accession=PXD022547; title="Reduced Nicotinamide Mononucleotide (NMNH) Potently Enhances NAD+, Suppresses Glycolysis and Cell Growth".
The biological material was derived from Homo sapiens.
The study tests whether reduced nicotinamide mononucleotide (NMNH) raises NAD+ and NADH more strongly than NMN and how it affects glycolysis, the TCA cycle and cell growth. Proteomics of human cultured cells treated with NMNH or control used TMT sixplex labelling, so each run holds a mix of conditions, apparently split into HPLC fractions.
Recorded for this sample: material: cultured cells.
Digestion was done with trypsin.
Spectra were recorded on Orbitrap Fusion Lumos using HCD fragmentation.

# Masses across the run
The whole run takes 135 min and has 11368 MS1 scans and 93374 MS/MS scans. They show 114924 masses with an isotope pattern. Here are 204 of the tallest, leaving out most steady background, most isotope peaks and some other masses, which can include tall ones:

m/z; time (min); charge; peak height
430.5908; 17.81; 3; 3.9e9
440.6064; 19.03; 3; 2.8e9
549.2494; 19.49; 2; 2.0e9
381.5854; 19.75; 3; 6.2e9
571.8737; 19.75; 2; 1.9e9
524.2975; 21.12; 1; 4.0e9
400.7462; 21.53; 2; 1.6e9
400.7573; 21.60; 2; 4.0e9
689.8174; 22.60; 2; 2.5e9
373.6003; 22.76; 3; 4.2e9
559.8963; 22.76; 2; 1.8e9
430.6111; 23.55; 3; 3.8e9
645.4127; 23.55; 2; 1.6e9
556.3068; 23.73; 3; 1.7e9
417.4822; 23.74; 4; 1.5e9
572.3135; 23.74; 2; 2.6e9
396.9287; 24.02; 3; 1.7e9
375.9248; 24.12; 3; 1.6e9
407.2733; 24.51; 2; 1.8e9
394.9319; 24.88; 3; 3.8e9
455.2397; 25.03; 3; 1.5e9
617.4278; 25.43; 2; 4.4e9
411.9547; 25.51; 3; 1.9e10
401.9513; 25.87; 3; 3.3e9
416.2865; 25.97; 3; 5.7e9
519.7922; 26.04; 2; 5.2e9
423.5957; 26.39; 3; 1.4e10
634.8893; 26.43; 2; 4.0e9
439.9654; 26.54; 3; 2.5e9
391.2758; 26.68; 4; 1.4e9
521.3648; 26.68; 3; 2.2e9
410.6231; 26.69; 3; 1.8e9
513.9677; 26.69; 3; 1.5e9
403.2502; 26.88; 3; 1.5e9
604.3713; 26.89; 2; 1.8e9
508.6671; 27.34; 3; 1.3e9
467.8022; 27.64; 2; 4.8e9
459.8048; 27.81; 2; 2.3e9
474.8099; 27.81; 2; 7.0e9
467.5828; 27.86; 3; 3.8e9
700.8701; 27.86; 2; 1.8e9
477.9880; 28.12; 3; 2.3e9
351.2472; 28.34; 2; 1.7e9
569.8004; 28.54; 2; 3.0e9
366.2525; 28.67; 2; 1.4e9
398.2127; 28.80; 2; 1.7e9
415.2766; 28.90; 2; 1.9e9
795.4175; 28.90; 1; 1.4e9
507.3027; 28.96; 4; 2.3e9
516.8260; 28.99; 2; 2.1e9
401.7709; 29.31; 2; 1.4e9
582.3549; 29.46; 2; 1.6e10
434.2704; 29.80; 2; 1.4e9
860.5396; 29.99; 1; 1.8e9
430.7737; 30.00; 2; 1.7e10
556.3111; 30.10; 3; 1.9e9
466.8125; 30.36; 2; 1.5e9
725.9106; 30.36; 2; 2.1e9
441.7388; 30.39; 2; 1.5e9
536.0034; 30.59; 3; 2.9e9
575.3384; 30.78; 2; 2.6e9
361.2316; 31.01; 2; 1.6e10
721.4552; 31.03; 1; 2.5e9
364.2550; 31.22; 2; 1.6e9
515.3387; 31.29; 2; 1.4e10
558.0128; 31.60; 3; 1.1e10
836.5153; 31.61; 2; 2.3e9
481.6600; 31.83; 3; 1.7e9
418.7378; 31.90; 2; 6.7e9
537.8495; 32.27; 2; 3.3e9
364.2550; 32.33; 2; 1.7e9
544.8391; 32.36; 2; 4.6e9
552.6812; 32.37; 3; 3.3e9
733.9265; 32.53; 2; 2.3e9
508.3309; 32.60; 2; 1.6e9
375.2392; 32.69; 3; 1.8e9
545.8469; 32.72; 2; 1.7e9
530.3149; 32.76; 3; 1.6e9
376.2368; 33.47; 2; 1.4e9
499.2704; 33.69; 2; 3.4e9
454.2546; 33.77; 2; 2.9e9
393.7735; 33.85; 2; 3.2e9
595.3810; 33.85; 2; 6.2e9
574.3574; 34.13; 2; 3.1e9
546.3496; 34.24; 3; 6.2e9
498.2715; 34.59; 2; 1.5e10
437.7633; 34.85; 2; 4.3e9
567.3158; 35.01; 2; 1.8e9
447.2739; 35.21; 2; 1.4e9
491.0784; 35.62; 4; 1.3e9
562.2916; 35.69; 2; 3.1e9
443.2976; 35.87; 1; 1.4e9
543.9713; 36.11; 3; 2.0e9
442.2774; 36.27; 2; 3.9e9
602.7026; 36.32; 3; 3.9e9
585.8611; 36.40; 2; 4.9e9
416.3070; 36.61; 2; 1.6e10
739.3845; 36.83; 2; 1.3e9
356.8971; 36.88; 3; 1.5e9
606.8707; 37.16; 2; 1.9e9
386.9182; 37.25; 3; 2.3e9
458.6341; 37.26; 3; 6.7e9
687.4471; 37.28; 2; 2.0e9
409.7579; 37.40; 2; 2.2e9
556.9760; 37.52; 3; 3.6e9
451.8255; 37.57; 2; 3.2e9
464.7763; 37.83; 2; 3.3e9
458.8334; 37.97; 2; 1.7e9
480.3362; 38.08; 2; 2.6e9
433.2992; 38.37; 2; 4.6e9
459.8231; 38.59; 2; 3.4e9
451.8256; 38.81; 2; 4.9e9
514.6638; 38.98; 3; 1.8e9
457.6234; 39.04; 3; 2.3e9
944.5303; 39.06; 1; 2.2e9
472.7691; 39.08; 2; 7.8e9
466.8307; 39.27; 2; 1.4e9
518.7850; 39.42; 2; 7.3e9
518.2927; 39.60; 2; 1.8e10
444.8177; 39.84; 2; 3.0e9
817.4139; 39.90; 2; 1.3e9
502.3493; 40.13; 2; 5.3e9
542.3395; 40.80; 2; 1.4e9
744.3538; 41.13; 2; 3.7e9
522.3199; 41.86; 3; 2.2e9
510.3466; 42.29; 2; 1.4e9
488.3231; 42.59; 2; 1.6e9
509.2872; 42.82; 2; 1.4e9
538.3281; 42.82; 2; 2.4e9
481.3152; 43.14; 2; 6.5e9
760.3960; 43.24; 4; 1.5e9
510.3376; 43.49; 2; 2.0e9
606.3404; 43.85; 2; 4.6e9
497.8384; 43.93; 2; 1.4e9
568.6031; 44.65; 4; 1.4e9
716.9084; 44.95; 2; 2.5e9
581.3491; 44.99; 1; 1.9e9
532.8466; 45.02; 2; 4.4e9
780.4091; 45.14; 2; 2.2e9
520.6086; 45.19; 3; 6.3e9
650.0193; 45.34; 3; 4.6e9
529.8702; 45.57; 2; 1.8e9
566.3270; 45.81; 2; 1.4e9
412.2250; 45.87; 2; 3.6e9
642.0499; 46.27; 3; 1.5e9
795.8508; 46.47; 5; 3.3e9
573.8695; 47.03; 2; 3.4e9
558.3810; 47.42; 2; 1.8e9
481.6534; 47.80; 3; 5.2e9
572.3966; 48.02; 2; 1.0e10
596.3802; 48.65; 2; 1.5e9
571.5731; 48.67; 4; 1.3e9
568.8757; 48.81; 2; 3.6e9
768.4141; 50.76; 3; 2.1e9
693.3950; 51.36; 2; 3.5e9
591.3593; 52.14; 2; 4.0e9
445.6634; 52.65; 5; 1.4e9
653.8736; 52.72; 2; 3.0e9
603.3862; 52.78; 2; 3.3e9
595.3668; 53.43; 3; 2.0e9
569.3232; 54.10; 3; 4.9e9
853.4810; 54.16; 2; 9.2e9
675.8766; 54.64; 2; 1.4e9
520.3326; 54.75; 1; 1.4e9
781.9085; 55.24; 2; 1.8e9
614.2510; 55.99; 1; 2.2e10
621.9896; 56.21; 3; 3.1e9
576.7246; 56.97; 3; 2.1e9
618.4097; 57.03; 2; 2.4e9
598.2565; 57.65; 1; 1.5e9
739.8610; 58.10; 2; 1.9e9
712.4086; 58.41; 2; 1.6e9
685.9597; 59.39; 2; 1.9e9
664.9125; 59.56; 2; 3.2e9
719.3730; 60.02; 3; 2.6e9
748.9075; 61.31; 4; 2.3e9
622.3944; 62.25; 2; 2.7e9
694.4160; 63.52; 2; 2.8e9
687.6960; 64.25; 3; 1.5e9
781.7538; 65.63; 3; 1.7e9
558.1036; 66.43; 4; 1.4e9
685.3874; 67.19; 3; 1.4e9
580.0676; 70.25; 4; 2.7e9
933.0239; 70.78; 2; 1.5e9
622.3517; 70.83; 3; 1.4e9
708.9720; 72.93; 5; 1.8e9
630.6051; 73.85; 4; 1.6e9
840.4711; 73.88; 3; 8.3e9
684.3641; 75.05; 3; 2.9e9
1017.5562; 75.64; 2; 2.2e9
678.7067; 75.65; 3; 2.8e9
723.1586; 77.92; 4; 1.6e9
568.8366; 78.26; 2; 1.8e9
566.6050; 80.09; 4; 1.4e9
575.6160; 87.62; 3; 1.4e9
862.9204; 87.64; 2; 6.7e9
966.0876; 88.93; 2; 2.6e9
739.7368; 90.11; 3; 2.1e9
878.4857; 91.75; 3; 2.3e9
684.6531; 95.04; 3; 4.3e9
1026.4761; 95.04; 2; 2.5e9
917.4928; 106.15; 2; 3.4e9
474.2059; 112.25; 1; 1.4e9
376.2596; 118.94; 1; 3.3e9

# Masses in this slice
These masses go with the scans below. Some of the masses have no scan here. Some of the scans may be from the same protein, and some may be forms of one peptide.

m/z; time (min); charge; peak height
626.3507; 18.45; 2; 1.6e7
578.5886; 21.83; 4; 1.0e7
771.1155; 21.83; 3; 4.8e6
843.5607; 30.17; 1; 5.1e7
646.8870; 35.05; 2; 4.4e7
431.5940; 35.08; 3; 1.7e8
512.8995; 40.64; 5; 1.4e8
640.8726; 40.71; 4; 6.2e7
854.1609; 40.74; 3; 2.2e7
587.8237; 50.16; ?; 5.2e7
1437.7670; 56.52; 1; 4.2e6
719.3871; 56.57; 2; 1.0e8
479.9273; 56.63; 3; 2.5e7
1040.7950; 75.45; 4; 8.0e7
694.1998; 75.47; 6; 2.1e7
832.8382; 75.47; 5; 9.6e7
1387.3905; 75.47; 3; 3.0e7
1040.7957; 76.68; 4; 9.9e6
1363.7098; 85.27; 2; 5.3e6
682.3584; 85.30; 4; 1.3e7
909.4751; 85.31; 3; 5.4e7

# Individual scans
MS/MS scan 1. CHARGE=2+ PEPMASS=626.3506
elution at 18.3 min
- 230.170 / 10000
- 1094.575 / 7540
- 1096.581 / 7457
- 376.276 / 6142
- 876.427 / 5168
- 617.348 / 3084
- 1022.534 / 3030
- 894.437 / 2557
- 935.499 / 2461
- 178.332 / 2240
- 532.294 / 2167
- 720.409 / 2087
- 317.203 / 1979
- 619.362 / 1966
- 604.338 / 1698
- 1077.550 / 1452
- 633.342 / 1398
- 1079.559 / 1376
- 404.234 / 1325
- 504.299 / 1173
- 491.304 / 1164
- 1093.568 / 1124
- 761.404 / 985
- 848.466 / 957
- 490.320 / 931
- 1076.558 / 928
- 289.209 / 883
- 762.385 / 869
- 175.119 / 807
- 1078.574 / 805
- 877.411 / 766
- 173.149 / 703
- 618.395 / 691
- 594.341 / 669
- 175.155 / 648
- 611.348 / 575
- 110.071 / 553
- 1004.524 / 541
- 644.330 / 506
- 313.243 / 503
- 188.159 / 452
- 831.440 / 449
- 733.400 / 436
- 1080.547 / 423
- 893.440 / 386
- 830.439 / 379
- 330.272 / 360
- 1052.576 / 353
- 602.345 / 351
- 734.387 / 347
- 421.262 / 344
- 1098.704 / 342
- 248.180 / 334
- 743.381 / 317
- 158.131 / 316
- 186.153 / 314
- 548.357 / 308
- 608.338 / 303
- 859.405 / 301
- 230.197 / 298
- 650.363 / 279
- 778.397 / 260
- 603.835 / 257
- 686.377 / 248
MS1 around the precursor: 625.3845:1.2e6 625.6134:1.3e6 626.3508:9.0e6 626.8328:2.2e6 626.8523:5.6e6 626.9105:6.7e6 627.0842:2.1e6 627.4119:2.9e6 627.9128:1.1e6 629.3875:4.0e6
Candidate sequences: {"[TMT6plex]-SSQTQN[Deamidated]K[TMT6plex]": "firm, 99%"}
Fragment assignments:
- 376.276: y1 +K[TMT6plex]
- 491.304: y2 +N[Deamidated]
- 619.362: y3 +Q
- 720.409: y4 +T
- 848.466: y5 +Q
- 935.499: y6 +S
- 317.203: b1 +[TMT6plex]-S
- 404.234: b2 +S
- 532.294: b3 +Q
- 633.342: b4 +T
- 761.404: b5 +Q
- 876.427: b6 +N[Deamidated]
- 831.440: y5-NH3
- 859.405: b6-NH3
- 289.209: a1
- 504.299: a3
- 733.400: a5
- 617.348: p-H2O++
- 230.170: cleaved tag

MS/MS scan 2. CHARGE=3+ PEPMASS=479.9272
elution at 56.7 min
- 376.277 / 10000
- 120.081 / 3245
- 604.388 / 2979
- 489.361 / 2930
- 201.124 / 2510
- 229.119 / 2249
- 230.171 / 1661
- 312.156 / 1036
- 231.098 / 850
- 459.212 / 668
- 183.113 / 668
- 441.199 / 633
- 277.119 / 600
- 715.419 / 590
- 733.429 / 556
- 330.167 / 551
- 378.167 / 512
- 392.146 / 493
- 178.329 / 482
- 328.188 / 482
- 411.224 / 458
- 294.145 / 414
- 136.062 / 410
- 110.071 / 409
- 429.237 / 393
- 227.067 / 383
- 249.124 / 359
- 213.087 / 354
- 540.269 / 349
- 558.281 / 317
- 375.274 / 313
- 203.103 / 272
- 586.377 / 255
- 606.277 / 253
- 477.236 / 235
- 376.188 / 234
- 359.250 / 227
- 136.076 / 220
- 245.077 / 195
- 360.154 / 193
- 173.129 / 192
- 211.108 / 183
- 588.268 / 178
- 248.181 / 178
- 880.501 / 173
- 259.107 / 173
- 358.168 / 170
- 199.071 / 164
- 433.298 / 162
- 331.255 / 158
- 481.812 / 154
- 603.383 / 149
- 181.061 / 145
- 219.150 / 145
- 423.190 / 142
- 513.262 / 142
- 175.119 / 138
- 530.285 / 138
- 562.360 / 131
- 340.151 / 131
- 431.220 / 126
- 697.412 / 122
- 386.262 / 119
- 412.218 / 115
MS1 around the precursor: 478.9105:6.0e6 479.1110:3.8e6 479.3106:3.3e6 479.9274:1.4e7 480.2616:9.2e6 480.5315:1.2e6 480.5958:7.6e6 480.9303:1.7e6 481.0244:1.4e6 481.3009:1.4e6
Candidate sequences: {"VEVTEFEDIK[TMT6plex]": "firm, 99%"}
Fragment assignments:
- 376.277: y1 +K[TMT6plex]
- 489.361: y2 +I
- 604.388: y3 +D
- 733.429: y4 +E
- 880.501: y5 +F
- 229.119: b2 +VE
- 328.188: b3 +V
- 429.237: b4 +T
- 558.281: b5 +E
- 359.250: y1-NH3
- 586.377: y3-H2O
- 715.419: y4-H2O
- 211.108: b2-H2O
- 411.224: b4-H2O
- 540.269: b5-H2O
- 201.124: a2
- 530.285: a5
- 203.103: int. TE-CO
- 213.087: int. TE-H2O
- 227.067: int. ED-H2O
- 231.098: int. TE
- 245.077: int. ED
- 249.124: int. EF-CO
- 259.107: int. EF-H2O
- 277.119: int. EF
- 312.156: int. EVT-H2O
- 330.167: int. EVT
- 360.154: int. TEF-H2O
- 378.167: int. TEF
- 392.146: int. FED
- 459.212: int. EVTE
- 477.236: int. VTEF
- 120.081: F immonium
- 230.171: cleaved tag

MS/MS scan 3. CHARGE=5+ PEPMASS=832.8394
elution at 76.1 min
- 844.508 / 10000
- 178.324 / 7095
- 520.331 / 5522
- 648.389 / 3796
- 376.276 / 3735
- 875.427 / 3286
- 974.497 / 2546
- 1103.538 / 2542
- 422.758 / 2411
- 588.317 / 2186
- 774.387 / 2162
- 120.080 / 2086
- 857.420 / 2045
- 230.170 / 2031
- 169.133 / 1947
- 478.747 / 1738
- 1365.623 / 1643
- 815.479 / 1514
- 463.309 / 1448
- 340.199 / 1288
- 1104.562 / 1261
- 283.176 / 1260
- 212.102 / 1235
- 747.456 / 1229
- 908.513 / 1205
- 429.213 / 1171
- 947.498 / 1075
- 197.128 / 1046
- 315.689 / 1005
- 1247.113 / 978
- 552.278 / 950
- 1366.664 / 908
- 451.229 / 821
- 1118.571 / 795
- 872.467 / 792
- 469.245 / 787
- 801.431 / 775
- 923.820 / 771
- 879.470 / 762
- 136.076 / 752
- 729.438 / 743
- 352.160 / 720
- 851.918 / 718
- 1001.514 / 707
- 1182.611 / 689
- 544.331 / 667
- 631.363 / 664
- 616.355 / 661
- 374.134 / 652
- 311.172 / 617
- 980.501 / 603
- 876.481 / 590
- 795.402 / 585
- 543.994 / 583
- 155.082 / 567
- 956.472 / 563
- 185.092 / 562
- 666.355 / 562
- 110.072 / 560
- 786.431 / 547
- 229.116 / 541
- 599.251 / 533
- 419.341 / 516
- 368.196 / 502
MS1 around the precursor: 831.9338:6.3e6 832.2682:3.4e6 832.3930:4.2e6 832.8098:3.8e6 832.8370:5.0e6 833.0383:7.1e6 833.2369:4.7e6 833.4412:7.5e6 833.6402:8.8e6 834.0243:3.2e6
Candidate sequences: {"[TMT6plex]-SVGDGETVEFDVVEGEK[TMT6plex]GAEAANVTGPGGVPVQGSK[TMT6plex]": "good, 90%"}
Fragment assignments:
- 376.276: y1 +K[TMT6plex]
- 463.309: y2 +S
- 520.331: y3 +G
- 648.389: y4 +Q
- 747.456: y5 +V
- 844.508: y6 +P
- 422.758: y6++
- 588.317: b4
- 774.387: b6 +GE
- 875.427: b7 +T
- 974.497: b8 +V
- 1103.538: b9 +E
- 1365.623: b11 +FD
- 1118.571: b17++
- 1182.611: b19++ +GA
- 1247.113: b20++ +E
- 631.363: y4-NH3
- 315.689: y4-H2O++
- 729.438: y5-H2O
- 857.420: b7-H2O
- 956.472: b8-H2O
- 1366.664: b23-NH3++
- 155.082: int. GP
- 169.133: int. VP-CO
- 197.128: int. VP
- 212.102: int. GPG
- 229.116: int. VE
- 311.172: int. PGGV
- 544.331: int. GEK[TMT6plex]
- 120.080: F immonium
- 230.170: cleaved tag

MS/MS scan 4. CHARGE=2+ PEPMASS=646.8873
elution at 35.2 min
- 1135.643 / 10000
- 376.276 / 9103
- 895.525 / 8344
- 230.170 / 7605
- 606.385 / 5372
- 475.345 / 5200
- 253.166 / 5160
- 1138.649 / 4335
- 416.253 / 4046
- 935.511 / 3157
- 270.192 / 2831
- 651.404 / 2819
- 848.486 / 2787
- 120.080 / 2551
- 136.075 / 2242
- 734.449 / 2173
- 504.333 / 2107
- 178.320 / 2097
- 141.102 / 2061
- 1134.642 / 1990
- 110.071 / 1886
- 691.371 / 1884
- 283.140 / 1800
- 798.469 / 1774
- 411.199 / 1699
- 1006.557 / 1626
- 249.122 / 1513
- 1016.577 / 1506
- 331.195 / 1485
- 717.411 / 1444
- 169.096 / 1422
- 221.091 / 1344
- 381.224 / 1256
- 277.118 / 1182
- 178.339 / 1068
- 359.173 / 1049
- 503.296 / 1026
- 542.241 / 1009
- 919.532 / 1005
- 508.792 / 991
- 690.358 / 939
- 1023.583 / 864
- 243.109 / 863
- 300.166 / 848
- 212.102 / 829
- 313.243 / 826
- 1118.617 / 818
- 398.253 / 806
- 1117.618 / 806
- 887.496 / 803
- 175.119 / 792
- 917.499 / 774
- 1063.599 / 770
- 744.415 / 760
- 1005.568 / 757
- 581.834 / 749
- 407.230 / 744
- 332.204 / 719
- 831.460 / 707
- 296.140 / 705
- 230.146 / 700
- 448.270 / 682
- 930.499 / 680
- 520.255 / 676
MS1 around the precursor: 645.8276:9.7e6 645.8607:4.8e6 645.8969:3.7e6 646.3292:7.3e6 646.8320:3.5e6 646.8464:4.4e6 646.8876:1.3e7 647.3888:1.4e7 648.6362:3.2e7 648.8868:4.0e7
Candidate sequences: {"LRQPFFQK[TMT6plex]": "firm, 99%"}
Fragment assignments:
- 376.276: y1 +K[TMT6plex]
- 504.333: y2 +Q
- 651.404: y3 +F
- 798.469: y4 +F
- 895.525: y5 +P
- 448.270: y5++
- 1023.583: y6 +Q
- 270.192: b2 +LR
- 398.253: b3 +Q
- 917.499: b7
- 1006.557: y6-NH3
- 581.834: y7-NH3++
- 253.166: b2-NH3
- 381.224: b3-NH3
- 520.255: int. QPFF
- 120.080: F immonium
- 230.170: cleaved tag

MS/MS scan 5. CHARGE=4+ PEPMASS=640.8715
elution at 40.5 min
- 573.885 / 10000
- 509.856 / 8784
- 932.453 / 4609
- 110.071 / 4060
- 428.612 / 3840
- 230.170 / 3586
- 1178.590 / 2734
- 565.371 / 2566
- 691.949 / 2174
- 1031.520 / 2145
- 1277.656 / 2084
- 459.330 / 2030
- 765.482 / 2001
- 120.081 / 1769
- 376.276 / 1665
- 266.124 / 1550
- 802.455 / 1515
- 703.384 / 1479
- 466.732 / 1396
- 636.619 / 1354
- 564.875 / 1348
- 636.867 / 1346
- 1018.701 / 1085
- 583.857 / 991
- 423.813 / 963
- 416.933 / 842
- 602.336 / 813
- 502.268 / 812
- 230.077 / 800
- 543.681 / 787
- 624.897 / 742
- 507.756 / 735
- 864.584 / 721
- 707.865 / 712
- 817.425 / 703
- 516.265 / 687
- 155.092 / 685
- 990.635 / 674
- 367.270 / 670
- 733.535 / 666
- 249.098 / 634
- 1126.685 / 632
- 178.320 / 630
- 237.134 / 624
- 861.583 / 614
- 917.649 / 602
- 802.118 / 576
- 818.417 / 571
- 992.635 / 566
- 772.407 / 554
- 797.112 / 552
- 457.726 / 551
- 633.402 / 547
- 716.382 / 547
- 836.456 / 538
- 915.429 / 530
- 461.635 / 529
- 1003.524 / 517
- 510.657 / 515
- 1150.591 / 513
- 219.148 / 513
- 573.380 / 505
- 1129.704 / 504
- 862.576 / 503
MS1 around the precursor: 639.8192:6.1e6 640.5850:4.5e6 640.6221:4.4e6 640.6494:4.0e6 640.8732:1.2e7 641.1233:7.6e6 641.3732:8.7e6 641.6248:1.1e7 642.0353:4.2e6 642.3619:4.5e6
Candidate sequences: {"NDTK[TMT6plex]EDVFVHQTAIK[TMT6plex]K[TMT6plex]": "firm, 99%"}
Fragment assignments:
- 376.276: y1 +K[TMT6plex]
- 733.535: y2 +K[TMT6plex]
- 367.270: y2++
- 423.813: y3++ +I
- 917.649: y4 +A
- 459.330: y4++
- 1018.701: y5 +T
- 509.856: y5++
- 573.885: y6++ +Q
- 428.612: y7+++ +H
- 691.949: y8++ +V
- 461.635: y8+++
- 765.482: y9++ +F
- 510.657: y9+++
- 543.681: y10+++ +V
- 230.077: b2 +ND
- 817.425: b5 +TK[TMT6plex]E
- 932.453: b6 +D
- 466.732: b6++
- 1031.520: b7 +V
- 516.265: b7++
- 1178.590: b8 +F
- 1277.656: b9 +V
- 707.865: b10++ +H
- 564.875: y6-H2O++
- 565.371: y6-NH3++
- 915.429: b6-NH3
- 457.726: b6-H2O++
- 507.756: b7-NH3++
- 1003.524: a7
- 1150.591: a8
- 636.619: p-NH3++++
- 237.134: int. VH
- 266.124: int. HQ
- 602.336: int. K[TMT6plex]ED
- 703.384: int. DTK[TMT6plex]E
- 110.071: H immonium
- 120.081: F immonium
- 230.170: cleaved tag
- 636.867: p-NH3++++ 13C

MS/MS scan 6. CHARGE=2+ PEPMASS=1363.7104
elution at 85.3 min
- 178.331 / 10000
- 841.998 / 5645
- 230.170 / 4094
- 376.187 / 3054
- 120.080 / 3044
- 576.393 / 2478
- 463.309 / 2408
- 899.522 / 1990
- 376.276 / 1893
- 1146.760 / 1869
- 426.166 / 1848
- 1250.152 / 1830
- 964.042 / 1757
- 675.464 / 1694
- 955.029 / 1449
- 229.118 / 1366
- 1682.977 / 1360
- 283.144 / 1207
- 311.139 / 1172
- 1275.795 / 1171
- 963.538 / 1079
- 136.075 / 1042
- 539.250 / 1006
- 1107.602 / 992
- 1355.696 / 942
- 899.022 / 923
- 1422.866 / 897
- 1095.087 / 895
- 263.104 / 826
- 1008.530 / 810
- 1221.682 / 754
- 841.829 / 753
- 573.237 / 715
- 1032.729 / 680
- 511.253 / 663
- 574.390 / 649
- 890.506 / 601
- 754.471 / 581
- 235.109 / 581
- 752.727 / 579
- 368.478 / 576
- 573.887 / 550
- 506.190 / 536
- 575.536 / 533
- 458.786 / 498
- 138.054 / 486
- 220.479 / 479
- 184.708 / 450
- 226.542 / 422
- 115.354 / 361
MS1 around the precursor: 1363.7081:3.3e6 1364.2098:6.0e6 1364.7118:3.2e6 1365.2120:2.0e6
Candidate sequences: {"IDFYFDENPYFENK[TMT6plex]VLSK[TMT6plex]": "firm, 99%"}
Fragment assignments:
- 376.276: y1 +K[TMT6plex]
- 463.309: y2 +S
- 576.393: y3 +L
- 675.464: y4 +V
- 1032.729: y5 +K[TMT6plex]
- 1146.760: y6 +N
- 1275.795: y7 +E
- 1422.866: y8 +F
- 1682.977: y10 +PY
- 841.998: y10++
- 899.022: y11++ +N
- 963.538: y12++ +E
- 229.118: b2 +ID
- 376.187: b3 +F
- 539.250: b4 +Y
- 890.506: y11-NH3++
- 955.029: y12-NH3++
- 511.253: a4
- 235.109: int. DF-CO
- 263.104: int. DF
- 283.144: int. FY-CO
- 311.139: int. FY
- 426.166: int. DFY
- 506.190: int. FDEN
- 573.237: int. DFYF
- 1008.530: int. PYFENK[TMT6plex]
- 120.080: F immonium
- 136.075: Y immonium
- 230.170: cleaved tag
- 964.042: y12++ 13C

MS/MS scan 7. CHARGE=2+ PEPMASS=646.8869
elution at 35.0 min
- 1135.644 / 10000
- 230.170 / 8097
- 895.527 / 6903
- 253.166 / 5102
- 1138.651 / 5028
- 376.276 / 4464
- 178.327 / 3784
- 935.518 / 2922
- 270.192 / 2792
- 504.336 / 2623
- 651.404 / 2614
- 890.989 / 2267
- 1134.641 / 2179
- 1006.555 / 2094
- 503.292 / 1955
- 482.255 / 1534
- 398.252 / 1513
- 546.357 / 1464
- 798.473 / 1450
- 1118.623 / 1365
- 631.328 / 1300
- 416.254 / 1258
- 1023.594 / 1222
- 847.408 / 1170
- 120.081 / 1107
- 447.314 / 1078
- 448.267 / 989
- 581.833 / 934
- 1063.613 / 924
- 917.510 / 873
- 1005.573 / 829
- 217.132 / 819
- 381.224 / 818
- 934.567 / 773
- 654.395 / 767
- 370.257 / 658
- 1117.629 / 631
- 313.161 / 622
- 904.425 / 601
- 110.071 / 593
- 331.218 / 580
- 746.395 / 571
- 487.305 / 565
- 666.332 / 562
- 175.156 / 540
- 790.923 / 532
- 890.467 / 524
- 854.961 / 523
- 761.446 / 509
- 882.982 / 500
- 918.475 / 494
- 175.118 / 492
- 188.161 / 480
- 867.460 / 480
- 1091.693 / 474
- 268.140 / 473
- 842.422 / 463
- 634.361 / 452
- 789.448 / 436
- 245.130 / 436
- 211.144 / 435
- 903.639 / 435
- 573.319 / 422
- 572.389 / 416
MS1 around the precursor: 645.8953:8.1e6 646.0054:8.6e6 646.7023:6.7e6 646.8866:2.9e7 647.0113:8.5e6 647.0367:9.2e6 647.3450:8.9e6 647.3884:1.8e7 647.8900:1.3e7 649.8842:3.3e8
Same precursor as scan 4 and at about the same time. The peaks in common include scan 4's b7, y1, y2, y3, y4, y5, y5++ and y6.
Candidate sequences: {"LRQPFFQK[TMT6plex]": "firm, 99%"}
Fragment assignments:
- 376.276: y1 +K[TMT6plex]
- 504.336: y2 +Q
- 651.404: y3 +F
- 798.473: y4 +F
- 895.527: y5 +P
- 448.267: y5++
- 1023.594: y6 +Q
- 270.192: b2 +LR
- 398.252: b3 +Q
- 789.448: b6 +PFF
- 917.510: b7 +Q
- 487.305: y2-NH3
- 1006.555: y6-NH3
- 581.833: y7-NH3++
- 253.166: b2-NH3
- 381.224: b3-NH3
- 370.257: a3
- 761.446: a6
- 120.081: F immonium
- 230.170: cleaved tag

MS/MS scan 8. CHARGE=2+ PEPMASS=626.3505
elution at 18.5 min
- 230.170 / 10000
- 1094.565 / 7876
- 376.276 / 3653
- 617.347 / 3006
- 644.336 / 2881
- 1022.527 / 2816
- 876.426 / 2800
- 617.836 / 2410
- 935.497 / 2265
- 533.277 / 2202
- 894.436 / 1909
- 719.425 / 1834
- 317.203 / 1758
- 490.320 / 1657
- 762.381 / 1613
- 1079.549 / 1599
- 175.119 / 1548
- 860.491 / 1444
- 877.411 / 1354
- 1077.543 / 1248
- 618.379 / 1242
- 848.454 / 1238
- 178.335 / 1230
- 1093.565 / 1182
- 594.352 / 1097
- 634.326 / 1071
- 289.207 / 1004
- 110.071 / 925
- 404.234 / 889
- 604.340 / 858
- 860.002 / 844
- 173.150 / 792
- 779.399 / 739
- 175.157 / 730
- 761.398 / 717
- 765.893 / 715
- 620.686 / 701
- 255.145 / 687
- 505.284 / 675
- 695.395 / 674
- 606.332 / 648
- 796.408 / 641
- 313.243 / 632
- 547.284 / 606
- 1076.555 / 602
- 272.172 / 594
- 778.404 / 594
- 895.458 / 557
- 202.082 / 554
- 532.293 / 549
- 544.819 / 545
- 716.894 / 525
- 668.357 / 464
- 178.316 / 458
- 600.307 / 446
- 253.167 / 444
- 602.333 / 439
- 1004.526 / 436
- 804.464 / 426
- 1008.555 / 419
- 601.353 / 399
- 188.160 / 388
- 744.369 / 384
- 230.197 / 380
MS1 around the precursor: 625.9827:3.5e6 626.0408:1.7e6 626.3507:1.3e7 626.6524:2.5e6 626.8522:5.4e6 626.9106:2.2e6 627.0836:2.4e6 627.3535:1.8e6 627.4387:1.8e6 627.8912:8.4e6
The same precursor as scan 1 and at about the same time. A modification may sit on another residue here, which would move the fragments between the two sites. The peaks in common include that scan's b1, b2, b6, y1 and y6.
Candidate sequences: {"[TMT6plex]-SSQ[Deamidated]TQNK[TMT6plex]": "firm, 99%"}
Fragment assignments:
- 376.276: y1 +K[TMT6plex]
- 490.320: y2 +N
- 618.379: y3 +Q
- 719.425: y4 +T
- 935.497: y6 +SQ[Deamidated]
- 317.203: b1 +[TMT6plex]-S
- 404.234: b2 +S
- 533.277: b3 +Q[Deamidated]
- 634.326: b4 +T
- 762.381: b5 +Q
- 876.426: b6 +N
- 601.353: y3-NH3
- 744.369: b5-H2O
- 289.207: a1
- 505.284: a3
- 606.332: a4
- 617.347: p-H2O++
- 617.836: p-NH3++
- 230.170: cleaved tag

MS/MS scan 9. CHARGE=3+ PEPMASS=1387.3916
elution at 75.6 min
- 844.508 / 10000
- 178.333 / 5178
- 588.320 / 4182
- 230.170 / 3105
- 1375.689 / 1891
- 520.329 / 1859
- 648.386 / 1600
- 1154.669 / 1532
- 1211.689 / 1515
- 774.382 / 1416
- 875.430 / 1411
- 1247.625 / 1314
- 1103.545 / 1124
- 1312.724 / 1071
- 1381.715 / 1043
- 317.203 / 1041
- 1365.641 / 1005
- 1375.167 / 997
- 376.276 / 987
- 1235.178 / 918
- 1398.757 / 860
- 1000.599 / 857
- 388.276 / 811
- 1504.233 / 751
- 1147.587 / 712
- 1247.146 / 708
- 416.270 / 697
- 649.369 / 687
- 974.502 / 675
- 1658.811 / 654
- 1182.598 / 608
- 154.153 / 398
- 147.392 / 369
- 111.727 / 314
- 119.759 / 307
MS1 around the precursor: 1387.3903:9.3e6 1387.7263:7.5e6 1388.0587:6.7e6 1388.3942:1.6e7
Same neutral mass as scan 3, at another charge and at about the same time. Shared peaks include scan 3's b8, b9, b11, b19++, y1, y3, y4 and y6.
Candidate sequences: {"[TMT6plex]-SVGDGETVEFDVVEGEK[TMT6plex]GAEAANVTGPGGVPVQGSK[TMT6plex]": "firm, 99%"}
Fragment assignments:
- 376.276: y1 +K[TMT6plex]
- 520.329: y3 +GS
- 648.386: y4 +Q
- 844.508: y6 +PV
- 1000.599: y8 +GV
- 1154.669: y10 +PG
- 1211.689: y11 +G
- 1312.724: y12 +T
- 317.203: b1 +[TMT6plex]-S
- 416.270: b2 +V
- 588.320: b4 +GD
- 774.382: b6 +GE
- 875.430: b7 +T
- 974.502: b8 +V
- 1103.545: b9 +E
- 1365.641: b11 +FD
- 1182.598: b19++
- 1375.167: b23++
- 1658.811: b30++
- 388.276: a2
- 1381.715: p-NH3+++
- 230.170: cleaved tag

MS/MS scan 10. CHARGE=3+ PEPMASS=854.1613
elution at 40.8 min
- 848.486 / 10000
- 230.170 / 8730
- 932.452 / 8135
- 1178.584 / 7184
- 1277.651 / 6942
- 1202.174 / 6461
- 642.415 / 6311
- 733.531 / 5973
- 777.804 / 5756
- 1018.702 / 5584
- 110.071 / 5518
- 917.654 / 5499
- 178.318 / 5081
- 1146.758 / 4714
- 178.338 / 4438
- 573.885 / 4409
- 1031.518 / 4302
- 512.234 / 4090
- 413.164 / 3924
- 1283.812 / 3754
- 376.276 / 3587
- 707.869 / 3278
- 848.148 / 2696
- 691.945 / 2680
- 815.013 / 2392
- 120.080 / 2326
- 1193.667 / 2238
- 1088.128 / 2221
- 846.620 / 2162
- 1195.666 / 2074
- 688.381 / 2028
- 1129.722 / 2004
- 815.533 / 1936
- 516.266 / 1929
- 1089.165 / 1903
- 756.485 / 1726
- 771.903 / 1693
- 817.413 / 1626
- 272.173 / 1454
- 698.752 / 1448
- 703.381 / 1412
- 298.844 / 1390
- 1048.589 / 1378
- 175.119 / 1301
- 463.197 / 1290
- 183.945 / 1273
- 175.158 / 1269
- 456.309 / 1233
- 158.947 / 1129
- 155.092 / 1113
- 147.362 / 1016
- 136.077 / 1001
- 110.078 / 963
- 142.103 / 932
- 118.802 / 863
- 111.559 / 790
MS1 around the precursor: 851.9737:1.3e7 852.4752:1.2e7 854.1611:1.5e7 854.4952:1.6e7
Same neutral mass as scan 5, in a different charge state and at about the same time. Shared peaks include that scan's b9, b10++, y1, y2, y4, y5, y6++ and y8++.
Candidate sequences: {"NDTK[TMT6plex]EDVFVHQTAIK[TMT6plex]K[TMT6plex]": "firm, 99%"}
Fragment assignments:
- 376.276: y1 +K[TMT6plex]
- 733.531: y2 +K[TMT6plex]
- 846.620: y3 +I
- 917.654: y4 +A
- 1018.702: y5 +T
- 1146.758: y6 +Q
- 573.885: y6++
- 1283.812: y7 +H
- 642.415: y7++
- 691.945: y8++ +V
- 815.013: y10++ +VF
- 777.804: y14+++
- 688.381: b4
- 817.413: b5 +E
- 932.452: b6 +D
- 1031.518: b7 +V
- 516.266: b7++
- 1178.584: b8 +F
- 1277.651: b9 +V
- 707.869: b10++ +H
- 1129.722: y6-NH3
- 756.485: y9-H2O++
- 848.148: p-H2O+++
- 848.486: p-NH3+++
- 703.381: int. DTK[TMT6plex]E
- 110.071: H immonium
- 120.080: F immonium
- 230.170: cleaved tag

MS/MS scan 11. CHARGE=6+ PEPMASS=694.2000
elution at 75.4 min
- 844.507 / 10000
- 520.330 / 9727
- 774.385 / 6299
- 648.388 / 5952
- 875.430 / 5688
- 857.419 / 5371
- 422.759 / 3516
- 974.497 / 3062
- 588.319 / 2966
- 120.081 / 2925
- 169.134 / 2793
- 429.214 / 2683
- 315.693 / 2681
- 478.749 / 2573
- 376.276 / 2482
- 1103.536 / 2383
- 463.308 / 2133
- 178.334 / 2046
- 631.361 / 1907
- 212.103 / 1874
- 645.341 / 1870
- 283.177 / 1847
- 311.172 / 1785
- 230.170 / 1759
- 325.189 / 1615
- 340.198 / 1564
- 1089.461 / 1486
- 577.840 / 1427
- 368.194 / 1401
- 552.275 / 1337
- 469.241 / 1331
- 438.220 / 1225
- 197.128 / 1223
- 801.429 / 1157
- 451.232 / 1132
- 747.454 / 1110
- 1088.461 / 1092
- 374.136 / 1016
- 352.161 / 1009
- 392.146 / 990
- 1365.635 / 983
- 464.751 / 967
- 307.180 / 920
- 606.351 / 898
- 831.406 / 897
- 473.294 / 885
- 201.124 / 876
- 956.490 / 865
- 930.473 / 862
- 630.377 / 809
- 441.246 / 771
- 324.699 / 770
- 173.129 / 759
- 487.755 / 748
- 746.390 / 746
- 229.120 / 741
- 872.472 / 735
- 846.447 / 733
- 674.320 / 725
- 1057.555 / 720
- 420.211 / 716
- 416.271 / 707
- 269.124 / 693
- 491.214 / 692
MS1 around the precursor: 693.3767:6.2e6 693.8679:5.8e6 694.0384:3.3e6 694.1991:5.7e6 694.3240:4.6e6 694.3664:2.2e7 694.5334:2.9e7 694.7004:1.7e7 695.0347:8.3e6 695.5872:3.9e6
Same neutral mass as scan 9, at another charge and at about the same time. Shared peaks include scan 9's b7, b8, b9, b11, y1, y3, y4 and y6.
Candidate sequences: {"[TMT6plex]-SVGDGETVEFDVVEGEK[TMT6plex]GAEAANVTGPGGVPVQGSK[TMT6plex]": "good, 90%"}
Fragment assignments:
- 376.276: y1 +K[TMT6plex]
- 463.308: y2 +S
- 520.330: y3 +G
- 648.388: y4 +Q
- 324.699: y4++
- 747.454: y5 +V
- 844.507: y6 +P
- 422.759: y6++
- 577.840: y10++
- 606.351: y11++ +G
- 416.271: b2 +[TMT6plex]-SV
- 473.294: b3 +G
- 588.319: b4 +D
- 645.341: b5 +G
- 774.385: b6 +E
- 875.430: b7 +T
- 974.497: b8 +V
- 1103.536: b9 +E
- 1365.635: b11 +FD
- 630.377: y4-H2O
- 631.361: y4-NH3
- 315.693: y4-H2O++
- 857.419: b7-H2O
- 956.490: b8-H2O
- 746.390: a6
- 169.134: int. VP-CO
- 173.129: int. TV-CO
- 197.128: int. VP
- 201.124: int. TV
- 212.103: int. GPG
- 229.120: int. VE
- 269.124: int. GPGG
- 311.172: int. PGGV
- 325.189: int. PVQ
- 374.136: int. EFD-H2O
- 392.146: int. EFD
- 469.241: int. PVQGS
- 491.214: int. VEFD
- 120.081: F immonium
- 230.170: cleaved tag

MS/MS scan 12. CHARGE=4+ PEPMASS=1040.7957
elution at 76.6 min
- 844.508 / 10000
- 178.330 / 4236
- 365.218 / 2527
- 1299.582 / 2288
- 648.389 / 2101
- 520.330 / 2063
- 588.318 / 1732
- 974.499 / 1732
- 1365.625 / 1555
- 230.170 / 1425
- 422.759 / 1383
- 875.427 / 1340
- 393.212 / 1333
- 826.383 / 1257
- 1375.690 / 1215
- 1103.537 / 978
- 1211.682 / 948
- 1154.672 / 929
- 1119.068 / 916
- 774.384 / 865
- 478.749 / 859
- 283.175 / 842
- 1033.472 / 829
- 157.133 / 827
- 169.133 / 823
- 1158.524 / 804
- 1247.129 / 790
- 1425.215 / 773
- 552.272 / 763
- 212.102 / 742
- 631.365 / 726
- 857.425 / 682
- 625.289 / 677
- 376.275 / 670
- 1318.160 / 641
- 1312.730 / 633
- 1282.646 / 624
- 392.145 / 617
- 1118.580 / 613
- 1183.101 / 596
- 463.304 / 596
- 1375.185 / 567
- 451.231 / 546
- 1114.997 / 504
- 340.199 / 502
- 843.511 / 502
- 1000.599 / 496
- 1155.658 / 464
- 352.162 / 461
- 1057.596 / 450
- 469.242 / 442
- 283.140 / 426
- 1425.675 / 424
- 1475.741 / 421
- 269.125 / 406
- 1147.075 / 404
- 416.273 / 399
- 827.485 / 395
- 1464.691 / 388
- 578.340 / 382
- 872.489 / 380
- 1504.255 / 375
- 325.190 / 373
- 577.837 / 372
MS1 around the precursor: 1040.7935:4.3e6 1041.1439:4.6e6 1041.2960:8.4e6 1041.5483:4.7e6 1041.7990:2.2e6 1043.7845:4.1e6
The same neutral mass as scan 9, at another charge. The peaks in common include that scan's y1, y3, y4, y6, y8, y10, y11 and y12.
Candidate sequences: {"[TMT6plex]-SVGDGETVEFDVVEGEK[TMT6plex]GAEAANVTGPGGVPVQGSK[TMT6plex]": "firm, 99%"}
Fragment assignments:
- 376.275: y1 +K[TMT6plex]
- 463.304: y2 +S
- 520.330: y3 +G
- 648.389: y4 +Q
- 844.508: y6 +PV
- 422.759: y6++
- 1000.599: y8 +GV
- 1154.672: y10 +PG
- 577.837: y10++
- 1211.682: y11 +G
- 1312.730: y12 +T
- 416.273: b2 +[TMT6plex]-SV
- 588.318: b4 +GD
- 774.384: b6 +GE
- 875.427: b7 +T
- 974.499: b8 +V
- 1103.537: b9 +E
- 1365.625: b11 +FD
- 1464.691: b12 +V
- 1118.580: b17++
- 1147.075: b18++ +G
- 1247.129: b20++ +AE
- 1282.646: b21++ +A
- 1318.160: b22++ +A
- 1375.185: b23++ +N
- 631.365: y4-NH3
- 827.485: y6-NH3
- 857.425: b7-H2O
- 212.102: int. GPG
- 269.125: int. GPGG
- 325.190: int. PVQ
- 392.145: int. EFD
- 469.242: int. PVQGS
- 230.170: cleaved tag
- 578.340: y10++ 13C
- 1375.690: b23++ 13C

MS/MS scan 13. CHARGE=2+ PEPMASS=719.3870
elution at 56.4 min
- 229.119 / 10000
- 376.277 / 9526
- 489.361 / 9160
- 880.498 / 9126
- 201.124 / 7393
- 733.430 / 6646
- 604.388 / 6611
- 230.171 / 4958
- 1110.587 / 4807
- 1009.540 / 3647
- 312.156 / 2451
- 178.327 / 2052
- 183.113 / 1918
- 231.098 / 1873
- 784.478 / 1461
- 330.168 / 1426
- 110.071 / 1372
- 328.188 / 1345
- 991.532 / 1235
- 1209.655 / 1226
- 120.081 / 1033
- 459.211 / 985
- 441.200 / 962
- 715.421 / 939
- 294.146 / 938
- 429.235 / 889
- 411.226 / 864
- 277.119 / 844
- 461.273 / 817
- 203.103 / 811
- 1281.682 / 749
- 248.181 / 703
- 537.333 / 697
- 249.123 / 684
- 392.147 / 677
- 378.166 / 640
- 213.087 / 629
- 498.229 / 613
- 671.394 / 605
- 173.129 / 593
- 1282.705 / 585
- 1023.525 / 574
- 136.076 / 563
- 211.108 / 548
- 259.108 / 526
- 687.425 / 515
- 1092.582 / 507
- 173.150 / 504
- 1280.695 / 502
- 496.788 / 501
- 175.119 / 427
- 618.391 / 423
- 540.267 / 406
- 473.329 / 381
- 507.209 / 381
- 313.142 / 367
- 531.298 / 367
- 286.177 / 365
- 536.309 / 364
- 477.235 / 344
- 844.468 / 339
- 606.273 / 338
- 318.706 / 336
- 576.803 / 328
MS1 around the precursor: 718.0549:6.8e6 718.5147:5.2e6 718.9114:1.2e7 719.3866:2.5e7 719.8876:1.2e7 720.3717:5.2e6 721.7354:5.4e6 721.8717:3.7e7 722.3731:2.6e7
Same neutral mass as scan 2, in a different charge state and at about the same time. Shared peaks include scan 2's b2, b3, b4, y1, y2, y3, y4 and y5.
Candidate sequences: {"VEVTEFEDIK[TMT6plex]": "firm, 99%"}
Fragment assignments:
- 376.277: y1 +K[TMT6plex]
- 489.361: y2 +I
- 604.388: y3 +D
- 733.430: y4 +E
- 880.498: y5 +F
- 1009.540: y6 +E
- 1110.587: y7 +T
- 1209.655: y8 +V
- 229.119: b2 +VE
- 328.188: b3 +V
- 429.235: b4 +T
- 715.421: y4-H2O
- 991.532: y6-H2O
- 1092.582: y7-H2O
- 211.108: b2-H2O
- 411.226: b4-H2O
- 540.267: b5-H2O
- 201.124: a2
- 203.103: int. TE-CO
- 213.087: int. TE-H2O
- 231.098: int. TE
- 249.123: int. EF-CO
- 259.108: int. EF-H2O
- 277.119: int. EF
- 312.156: int. EVT-H2O
- 330.168: int. EVT
- 378.166: int. TEF
- 392.147: int. FED
- 459.211: int. EVTE
- 477.235: int. VTEF
- 507.209: int. TEFE
- 120.081: F immonium
- 230.171: cleaved tag

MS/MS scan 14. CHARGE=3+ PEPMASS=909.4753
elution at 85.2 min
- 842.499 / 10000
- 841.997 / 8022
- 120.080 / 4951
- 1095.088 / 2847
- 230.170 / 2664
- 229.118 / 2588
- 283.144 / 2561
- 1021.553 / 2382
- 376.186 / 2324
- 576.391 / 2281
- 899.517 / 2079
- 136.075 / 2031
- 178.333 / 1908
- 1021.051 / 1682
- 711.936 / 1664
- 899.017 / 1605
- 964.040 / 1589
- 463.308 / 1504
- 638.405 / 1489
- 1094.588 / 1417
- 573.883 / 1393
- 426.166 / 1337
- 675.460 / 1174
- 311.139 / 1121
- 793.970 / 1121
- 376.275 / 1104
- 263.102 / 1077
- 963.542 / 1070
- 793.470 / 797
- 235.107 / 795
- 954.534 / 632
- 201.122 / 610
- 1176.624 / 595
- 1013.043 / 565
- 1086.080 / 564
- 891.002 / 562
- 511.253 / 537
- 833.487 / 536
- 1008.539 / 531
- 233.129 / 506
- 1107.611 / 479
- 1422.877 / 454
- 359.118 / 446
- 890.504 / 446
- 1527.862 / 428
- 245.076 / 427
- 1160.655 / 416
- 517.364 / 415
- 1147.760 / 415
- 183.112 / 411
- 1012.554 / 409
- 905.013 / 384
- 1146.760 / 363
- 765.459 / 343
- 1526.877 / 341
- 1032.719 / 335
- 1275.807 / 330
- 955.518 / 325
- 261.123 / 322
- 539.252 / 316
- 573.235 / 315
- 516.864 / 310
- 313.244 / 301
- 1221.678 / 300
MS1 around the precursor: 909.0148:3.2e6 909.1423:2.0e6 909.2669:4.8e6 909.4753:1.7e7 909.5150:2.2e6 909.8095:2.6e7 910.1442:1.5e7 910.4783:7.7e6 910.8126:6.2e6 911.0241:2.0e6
The same neutral mass as scan 6, in a different charge state and at about the same time. The peaks in common include that scan's y4, y5, y6, y7, y8, y10++, y11++ and y12++.
Candidate sequences: {"IDFYFDENPYFENK[TMT6plex]VLSK[TMT6plex]": "firm, 99%"}
Fragment assignments:
- 376.275: y1 +K[TMT6plex]
- 463.308: y2 +S
- 576.391: y3 +L
- 675.460: y4 +V
- 1032.719: y5 +K[TMT6plex]
- 516.864: y5++
- 1146.760: y6 +N
- 573.883: y6++
- 1275.807: y7 +E
- 638.405: y7++
- 1422.877: y8 +F
- 711.936: y8++
- 793.470: y9++ +Y
- 841.997: y10++ +P
- 899.017: y11++ +N
- 963.542: y12++ +E
- 1021.051: y13++ +D
- 1094.588: y14++ +F
- 229.118: b2 +ID
- 376.186: b3 +F
- 539.252: b4 +Y
- 833.487: y10-NH3++
- 890.504: y11-NH3++
- 954.534: y12-H2O++
- 1086.080: y14-NH3++
- 201.122: a2
- 511.253: a4
- 233.129: int. PY-CO
- 235.107: int. DF-CO
- 245.076: int. DE
- 261.123: int. PY
- 263.102: int. DF
- 283.144: int. FY-CO
- 311.139: int. FY
- 359.118: int. DEN
- 426.166: int. DFY
- 573.235: int. DFYF
- 1008.539: int. PYFENK[TMT6plex]
- 120.080: F immonium
- 136.075: Y immonium
- 230.170: cleaved tag
- 793.970: y9++ 13C
- 842.499: y10++ 13C
- 891.002: y11-NH3++ 13C
- 899.517: y11++ 13C
- 964.040: y12++ 13C
- 1021.553: y13++ 13C
- 1095.088: y14++ 13C
- 1147.760: y6 13C

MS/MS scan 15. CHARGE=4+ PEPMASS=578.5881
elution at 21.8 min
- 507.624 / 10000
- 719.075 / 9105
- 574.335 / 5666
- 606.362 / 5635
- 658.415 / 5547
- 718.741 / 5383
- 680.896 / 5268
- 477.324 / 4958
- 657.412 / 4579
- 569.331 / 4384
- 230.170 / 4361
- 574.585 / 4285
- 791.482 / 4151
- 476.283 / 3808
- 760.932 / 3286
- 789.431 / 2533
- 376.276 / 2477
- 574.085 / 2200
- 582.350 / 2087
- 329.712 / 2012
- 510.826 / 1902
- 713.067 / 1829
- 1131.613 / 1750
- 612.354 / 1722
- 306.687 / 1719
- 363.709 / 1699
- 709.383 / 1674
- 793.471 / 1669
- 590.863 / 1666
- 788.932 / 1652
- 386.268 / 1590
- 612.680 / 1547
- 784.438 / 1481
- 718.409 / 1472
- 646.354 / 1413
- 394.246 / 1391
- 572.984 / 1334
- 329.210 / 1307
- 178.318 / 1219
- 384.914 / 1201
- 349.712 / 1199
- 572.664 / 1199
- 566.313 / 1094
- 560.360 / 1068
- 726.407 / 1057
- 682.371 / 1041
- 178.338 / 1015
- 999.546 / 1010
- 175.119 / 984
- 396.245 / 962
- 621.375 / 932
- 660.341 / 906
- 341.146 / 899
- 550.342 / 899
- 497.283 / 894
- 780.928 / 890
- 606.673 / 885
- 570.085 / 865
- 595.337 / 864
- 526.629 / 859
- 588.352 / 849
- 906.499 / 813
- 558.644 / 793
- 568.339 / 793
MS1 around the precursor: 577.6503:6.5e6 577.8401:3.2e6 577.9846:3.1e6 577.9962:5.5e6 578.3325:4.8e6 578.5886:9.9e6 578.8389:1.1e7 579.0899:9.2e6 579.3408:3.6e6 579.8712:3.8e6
Candidate sequences: {"RPENPK[TMT6plex]PQDGK[TMT6plex]ETK[TMT6plex]": "firm, 99%"}
Fragment assignments:
- 376.276: y1 +K[TMT6plex]
- 477.324: y2 +T
- 606.362: y3 +E
- 510.826: y5++ +GK[TMT6plex]
- 568.339: y6++ +D
- 680.896: y8++ +PQ
- 719.075: y13+++
- 476.283: b6++
- 646.354: b9++ +PQD
- 569.331: b11+++ +GK[TMT6plex]
- 588.352: y3-H2O
- 574.085: p-H2O++++
- 574.335: p-NH3++++
- 341.146: int. PEN
- 230.170: cleaved tag
- 574.585: p-NH3++++ 13C

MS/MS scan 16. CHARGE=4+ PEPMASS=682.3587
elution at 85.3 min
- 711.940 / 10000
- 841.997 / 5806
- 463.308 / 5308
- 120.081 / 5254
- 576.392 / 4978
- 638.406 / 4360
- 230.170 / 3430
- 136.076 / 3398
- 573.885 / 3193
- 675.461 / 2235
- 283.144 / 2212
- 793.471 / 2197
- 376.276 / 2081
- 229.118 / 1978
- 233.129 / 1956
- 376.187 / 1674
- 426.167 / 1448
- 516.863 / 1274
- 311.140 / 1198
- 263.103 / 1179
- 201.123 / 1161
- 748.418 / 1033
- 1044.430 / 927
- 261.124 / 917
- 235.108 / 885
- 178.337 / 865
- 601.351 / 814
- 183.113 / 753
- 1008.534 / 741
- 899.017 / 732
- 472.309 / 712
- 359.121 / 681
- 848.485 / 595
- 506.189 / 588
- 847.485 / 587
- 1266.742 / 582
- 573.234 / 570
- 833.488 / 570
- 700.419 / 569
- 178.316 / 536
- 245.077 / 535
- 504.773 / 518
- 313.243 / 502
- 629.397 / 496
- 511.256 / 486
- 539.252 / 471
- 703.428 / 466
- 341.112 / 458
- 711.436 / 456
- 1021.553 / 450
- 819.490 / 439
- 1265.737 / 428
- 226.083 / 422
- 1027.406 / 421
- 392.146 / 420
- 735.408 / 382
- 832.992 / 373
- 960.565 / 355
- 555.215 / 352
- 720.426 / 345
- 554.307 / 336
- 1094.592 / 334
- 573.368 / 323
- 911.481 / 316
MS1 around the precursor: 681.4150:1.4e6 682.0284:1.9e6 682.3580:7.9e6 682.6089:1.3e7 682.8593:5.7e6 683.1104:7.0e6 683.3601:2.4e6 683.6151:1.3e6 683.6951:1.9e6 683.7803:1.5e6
The same neutral mass as scan 6, at another charge and at about the same time. Recurring here: that scan's b3, b4, y1, y2, y3, y4, y10++ and y11++.
Candidate sequences: {"IDFYFDENPYFENK[TMT6plex]VLSK[TMT6plex]": "firm, 99%"}
Fragment assignments:
- 376.276: y1 +K[TMT6plex]
- 463.308: y2 +S
- 576.392: y3 +L
- 675.461: y4 +V
- 516.863: y5++ +K[TMT6plex]
- 573.885: y6++ +N
- 638.406: y7++ +E
- 711.940: y8++ +F
- 793.471: y9++ +Y
- 841.997: y10++ +P
- 899.017: y11++ +N
- 1094.592: y14++ +FDE
- 229.118: b2 +ID
- 376.187: b3 +F
- 539.252: b4 +Y
- 1044.430: b8
- 629.397: y7-H2O++
- 703.428: y8-NH3++
- 832.992: y10-H2O++
- 833.488: y10-NH3++
- 1027.406: b8-NH3
- 201.123: a2
- 511.256: a4
- 233.129: int. PY-CO
- 235.108: int. DF-CO
- 245.077: int. DE
- 261.124: int. PY
- 263.103: int. DF
- 283.144: int. FY-CO
- 311.140: int. FY
- 341.112: int. DEN-H2O
- 359.121: int. DEN
- 392.146: int. FDE
- 426.167: int. DFY
- 472.309: int. NK[TMT6plex]
- 506.189: int. FDEN
- 573.234: int. DFYF
- 601.351: int. ENK[TMT6plex]
- 700.419: int. ENK[TMT6plex]V
- 748.418: int. FENK[TMT6plex]
- 1008.534: int. PYFENK[TMT6plex]
- 120.081: F immonium
- 136.076: Y immonium
- 230.170: cleaved tag

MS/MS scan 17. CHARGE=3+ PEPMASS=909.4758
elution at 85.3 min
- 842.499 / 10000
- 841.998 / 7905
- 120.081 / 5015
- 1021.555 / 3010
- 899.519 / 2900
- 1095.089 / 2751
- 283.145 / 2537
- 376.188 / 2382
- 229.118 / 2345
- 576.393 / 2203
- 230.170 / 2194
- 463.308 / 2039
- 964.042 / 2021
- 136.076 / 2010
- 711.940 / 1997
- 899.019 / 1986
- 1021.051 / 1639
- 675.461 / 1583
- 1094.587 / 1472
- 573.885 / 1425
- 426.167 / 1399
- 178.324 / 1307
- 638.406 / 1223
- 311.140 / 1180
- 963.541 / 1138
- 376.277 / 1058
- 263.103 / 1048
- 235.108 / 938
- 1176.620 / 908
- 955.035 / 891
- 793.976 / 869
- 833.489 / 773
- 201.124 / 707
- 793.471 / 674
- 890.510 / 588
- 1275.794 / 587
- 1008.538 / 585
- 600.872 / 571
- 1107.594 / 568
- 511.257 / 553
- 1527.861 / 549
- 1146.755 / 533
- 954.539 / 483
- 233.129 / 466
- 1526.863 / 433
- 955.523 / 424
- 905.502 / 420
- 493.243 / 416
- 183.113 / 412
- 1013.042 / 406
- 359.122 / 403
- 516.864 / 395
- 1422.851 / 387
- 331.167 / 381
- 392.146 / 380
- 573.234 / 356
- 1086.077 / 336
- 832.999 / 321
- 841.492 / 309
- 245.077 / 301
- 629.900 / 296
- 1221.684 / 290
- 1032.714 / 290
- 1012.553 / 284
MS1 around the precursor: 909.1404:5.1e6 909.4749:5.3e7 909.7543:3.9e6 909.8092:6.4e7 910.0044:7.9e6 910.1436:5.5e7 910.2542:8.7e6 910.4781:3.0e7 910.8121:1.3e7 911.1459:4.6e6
The same neutral mass as scan 16, in a different charge state and at about the same time. Shared peaks include that scan's y5++, y6++, y7++, y8++, y9++, y10++, y11++ and y14++.
Candidate sequences: {"IDFYFDENPYFENK[TMT6plex]VLSK[TMT6plex]": "firm, 99%"}
Fragment assignments:
- 376.277: y1 +K[TMT6plex]
- 463.308: y2 +S
- 576.393: y3 +L
- 675.461: y4 +V
- 1032.714: y5 +K[TMT6plex]
- 516.864: y5++
- 1146.755: y6 +N
- 573.885: y6++
- 1275.794: y7 +E
- 638.406: y7++
- 711.940: y8++ +F
- 793.471: y9++ +Y
- 841.998: y10++ +P
- 899.019: y11++ +N
- 963.541: y12++ +E
- 1021.051: y13++ +D
- 1094.587: y14++ +F
- 229.118: b2 +ID
- 376.188: b3 +F
- 832.999: y10-H2O++
- 833.489: y10-NH3++
- 890.510: y11-NH3++
- 954.539: y12-H2O++
- 955.035: y12-NH3++
- 1086.077: y14-NH3++
- 201.124: a2
- 235.108: int. DF-CO
- 245.077: int. DE
- 263.103: int. DF
- 283.145: int. FY-CO
- 311.140: int. FY
- 359.122: int. DEN
- 392.146: int. FDE
- 426.167: int. DFY
- 573.234: int. DFYF
- 1008.538: int. PYFENK[TMT6plex]
- 120.081: F immonium
- 136.076: Y immonium
- 230.170: cleaved tag
- 793.976: y9++ 13C
- 842.499: y10++ 13C
- 899.519: y11++ 13C
- 964.042: y12++ 13C
- 1021.555: y13++ 13C
- 1095.089: y14++ 13C

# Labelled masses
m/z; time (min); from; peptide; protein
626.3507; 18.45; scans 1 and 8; [TMT6plex]-SSQ[Deamidated]TQNK[TMT6plex]; SET (or a close relative)
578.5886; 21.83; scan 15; RPENPK[TMT6plex]PQDGK[TMT6plex]ETK[TMT6plex]; YBX1
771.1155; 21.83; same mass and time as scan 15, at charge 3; RPENPK[TMT6plex]PQDGK[TMT6plex]ETK[TMT6plex]; YBX1
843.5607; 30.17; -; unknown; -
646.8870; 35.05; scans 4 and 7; LRQPFFQK[TMT6plex]; SET (or a close relative)
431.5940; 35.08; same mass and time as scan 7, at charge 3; LRQPFFQK[TMT6plex]; SET (or a close relative)
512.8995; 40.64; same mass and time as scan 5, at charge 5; NDTK[TMT6plex]EDVFVHQTAIK[TMT6plex]K[TMT6plex]; YBX1 (or a close relative)
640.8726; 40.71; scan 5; NDTK[TMT6plex]EDVFVHQTAIK[TMT6plex]K[TMT6plex]; YBX1 (or a close relative)
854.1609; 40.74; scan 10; NDTK[TMT6plex]EDVFVHQTAIK[TMT6plex]K[TMT6plex]; YBX1 (or a close relative)
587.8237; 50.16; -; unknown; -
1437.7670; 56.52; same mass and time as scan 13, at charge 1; VEVTEFEDIK[TMT6plex]; SET (or a close relative)
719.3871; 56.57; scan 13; VEVTEFEDIK[TMT6plex]; SET (or a close relative)
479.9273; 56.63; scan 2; VEVTEFEDIK[TMT6plex]; SET (or a close relative)
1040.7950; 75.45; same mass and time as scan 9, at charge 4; [TMT6plex]-SVGDGETVEFDVVEGEK[TMT6plex]GAEAANVTGPGGVPVQGSK[TMT6plex]; YBX1
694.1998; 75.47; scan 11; [TMT6plex]-SVGDGETVEFDVVEGEK[TMT6plex]GAEAANVTGPGGVPVQGSK[TMT6plex]; YBX1
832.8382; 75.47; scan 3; [TMT6plex]-SVGDGETVEFDVVEGEK[TMT6plex]GAEAANVTGPGGVPVQGSK[TMT6plex]; YBX1
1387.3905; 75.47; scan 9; [TMT6plex]-SVGDGETVEFDVVEGEK[TMT6plex]GAEAANVTGPGGVPVQGSK[TMT6plex]; YBX1
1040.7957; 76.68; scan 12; [TMT6plex]-SVGDGETVEFDVVEGEK[TMT6plex]GAEAANVTGPGGVPVQGSK[TMT6plex]; YBX1
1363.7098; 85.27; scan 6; IDFYFDENPYFENK[TMT6plex]VLSK[TMT6plex]; SET
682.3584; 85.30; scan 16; IDFYFDENPYFENK[TMT6plex]VLSK[TMT6plex]; SET
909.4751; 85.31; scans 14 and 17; IDFYFDENPYFENK[TMT6plex]VLSK[TMT6plex]; SET

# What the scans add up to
- Scans 1, 2, 4, 6, 7, 8, 13, 14, 16 and 17: 4 peptides of Protein SET (SET, Q01105). These scans cover residues 76-83, 123-132, 137-154 and 183-189 of its 290 residues. 3 of the peptides could also come from a close relative.
- Scans 3, 5, 9, 10, 11, 12 and 15: 3 peptides of Y-box-binding protein 1 (YBX1, P67809). These scans cover residues 78-93, 102-137 and 291-304 of its 324 residues. 1 of the peptides could also come from a close relative.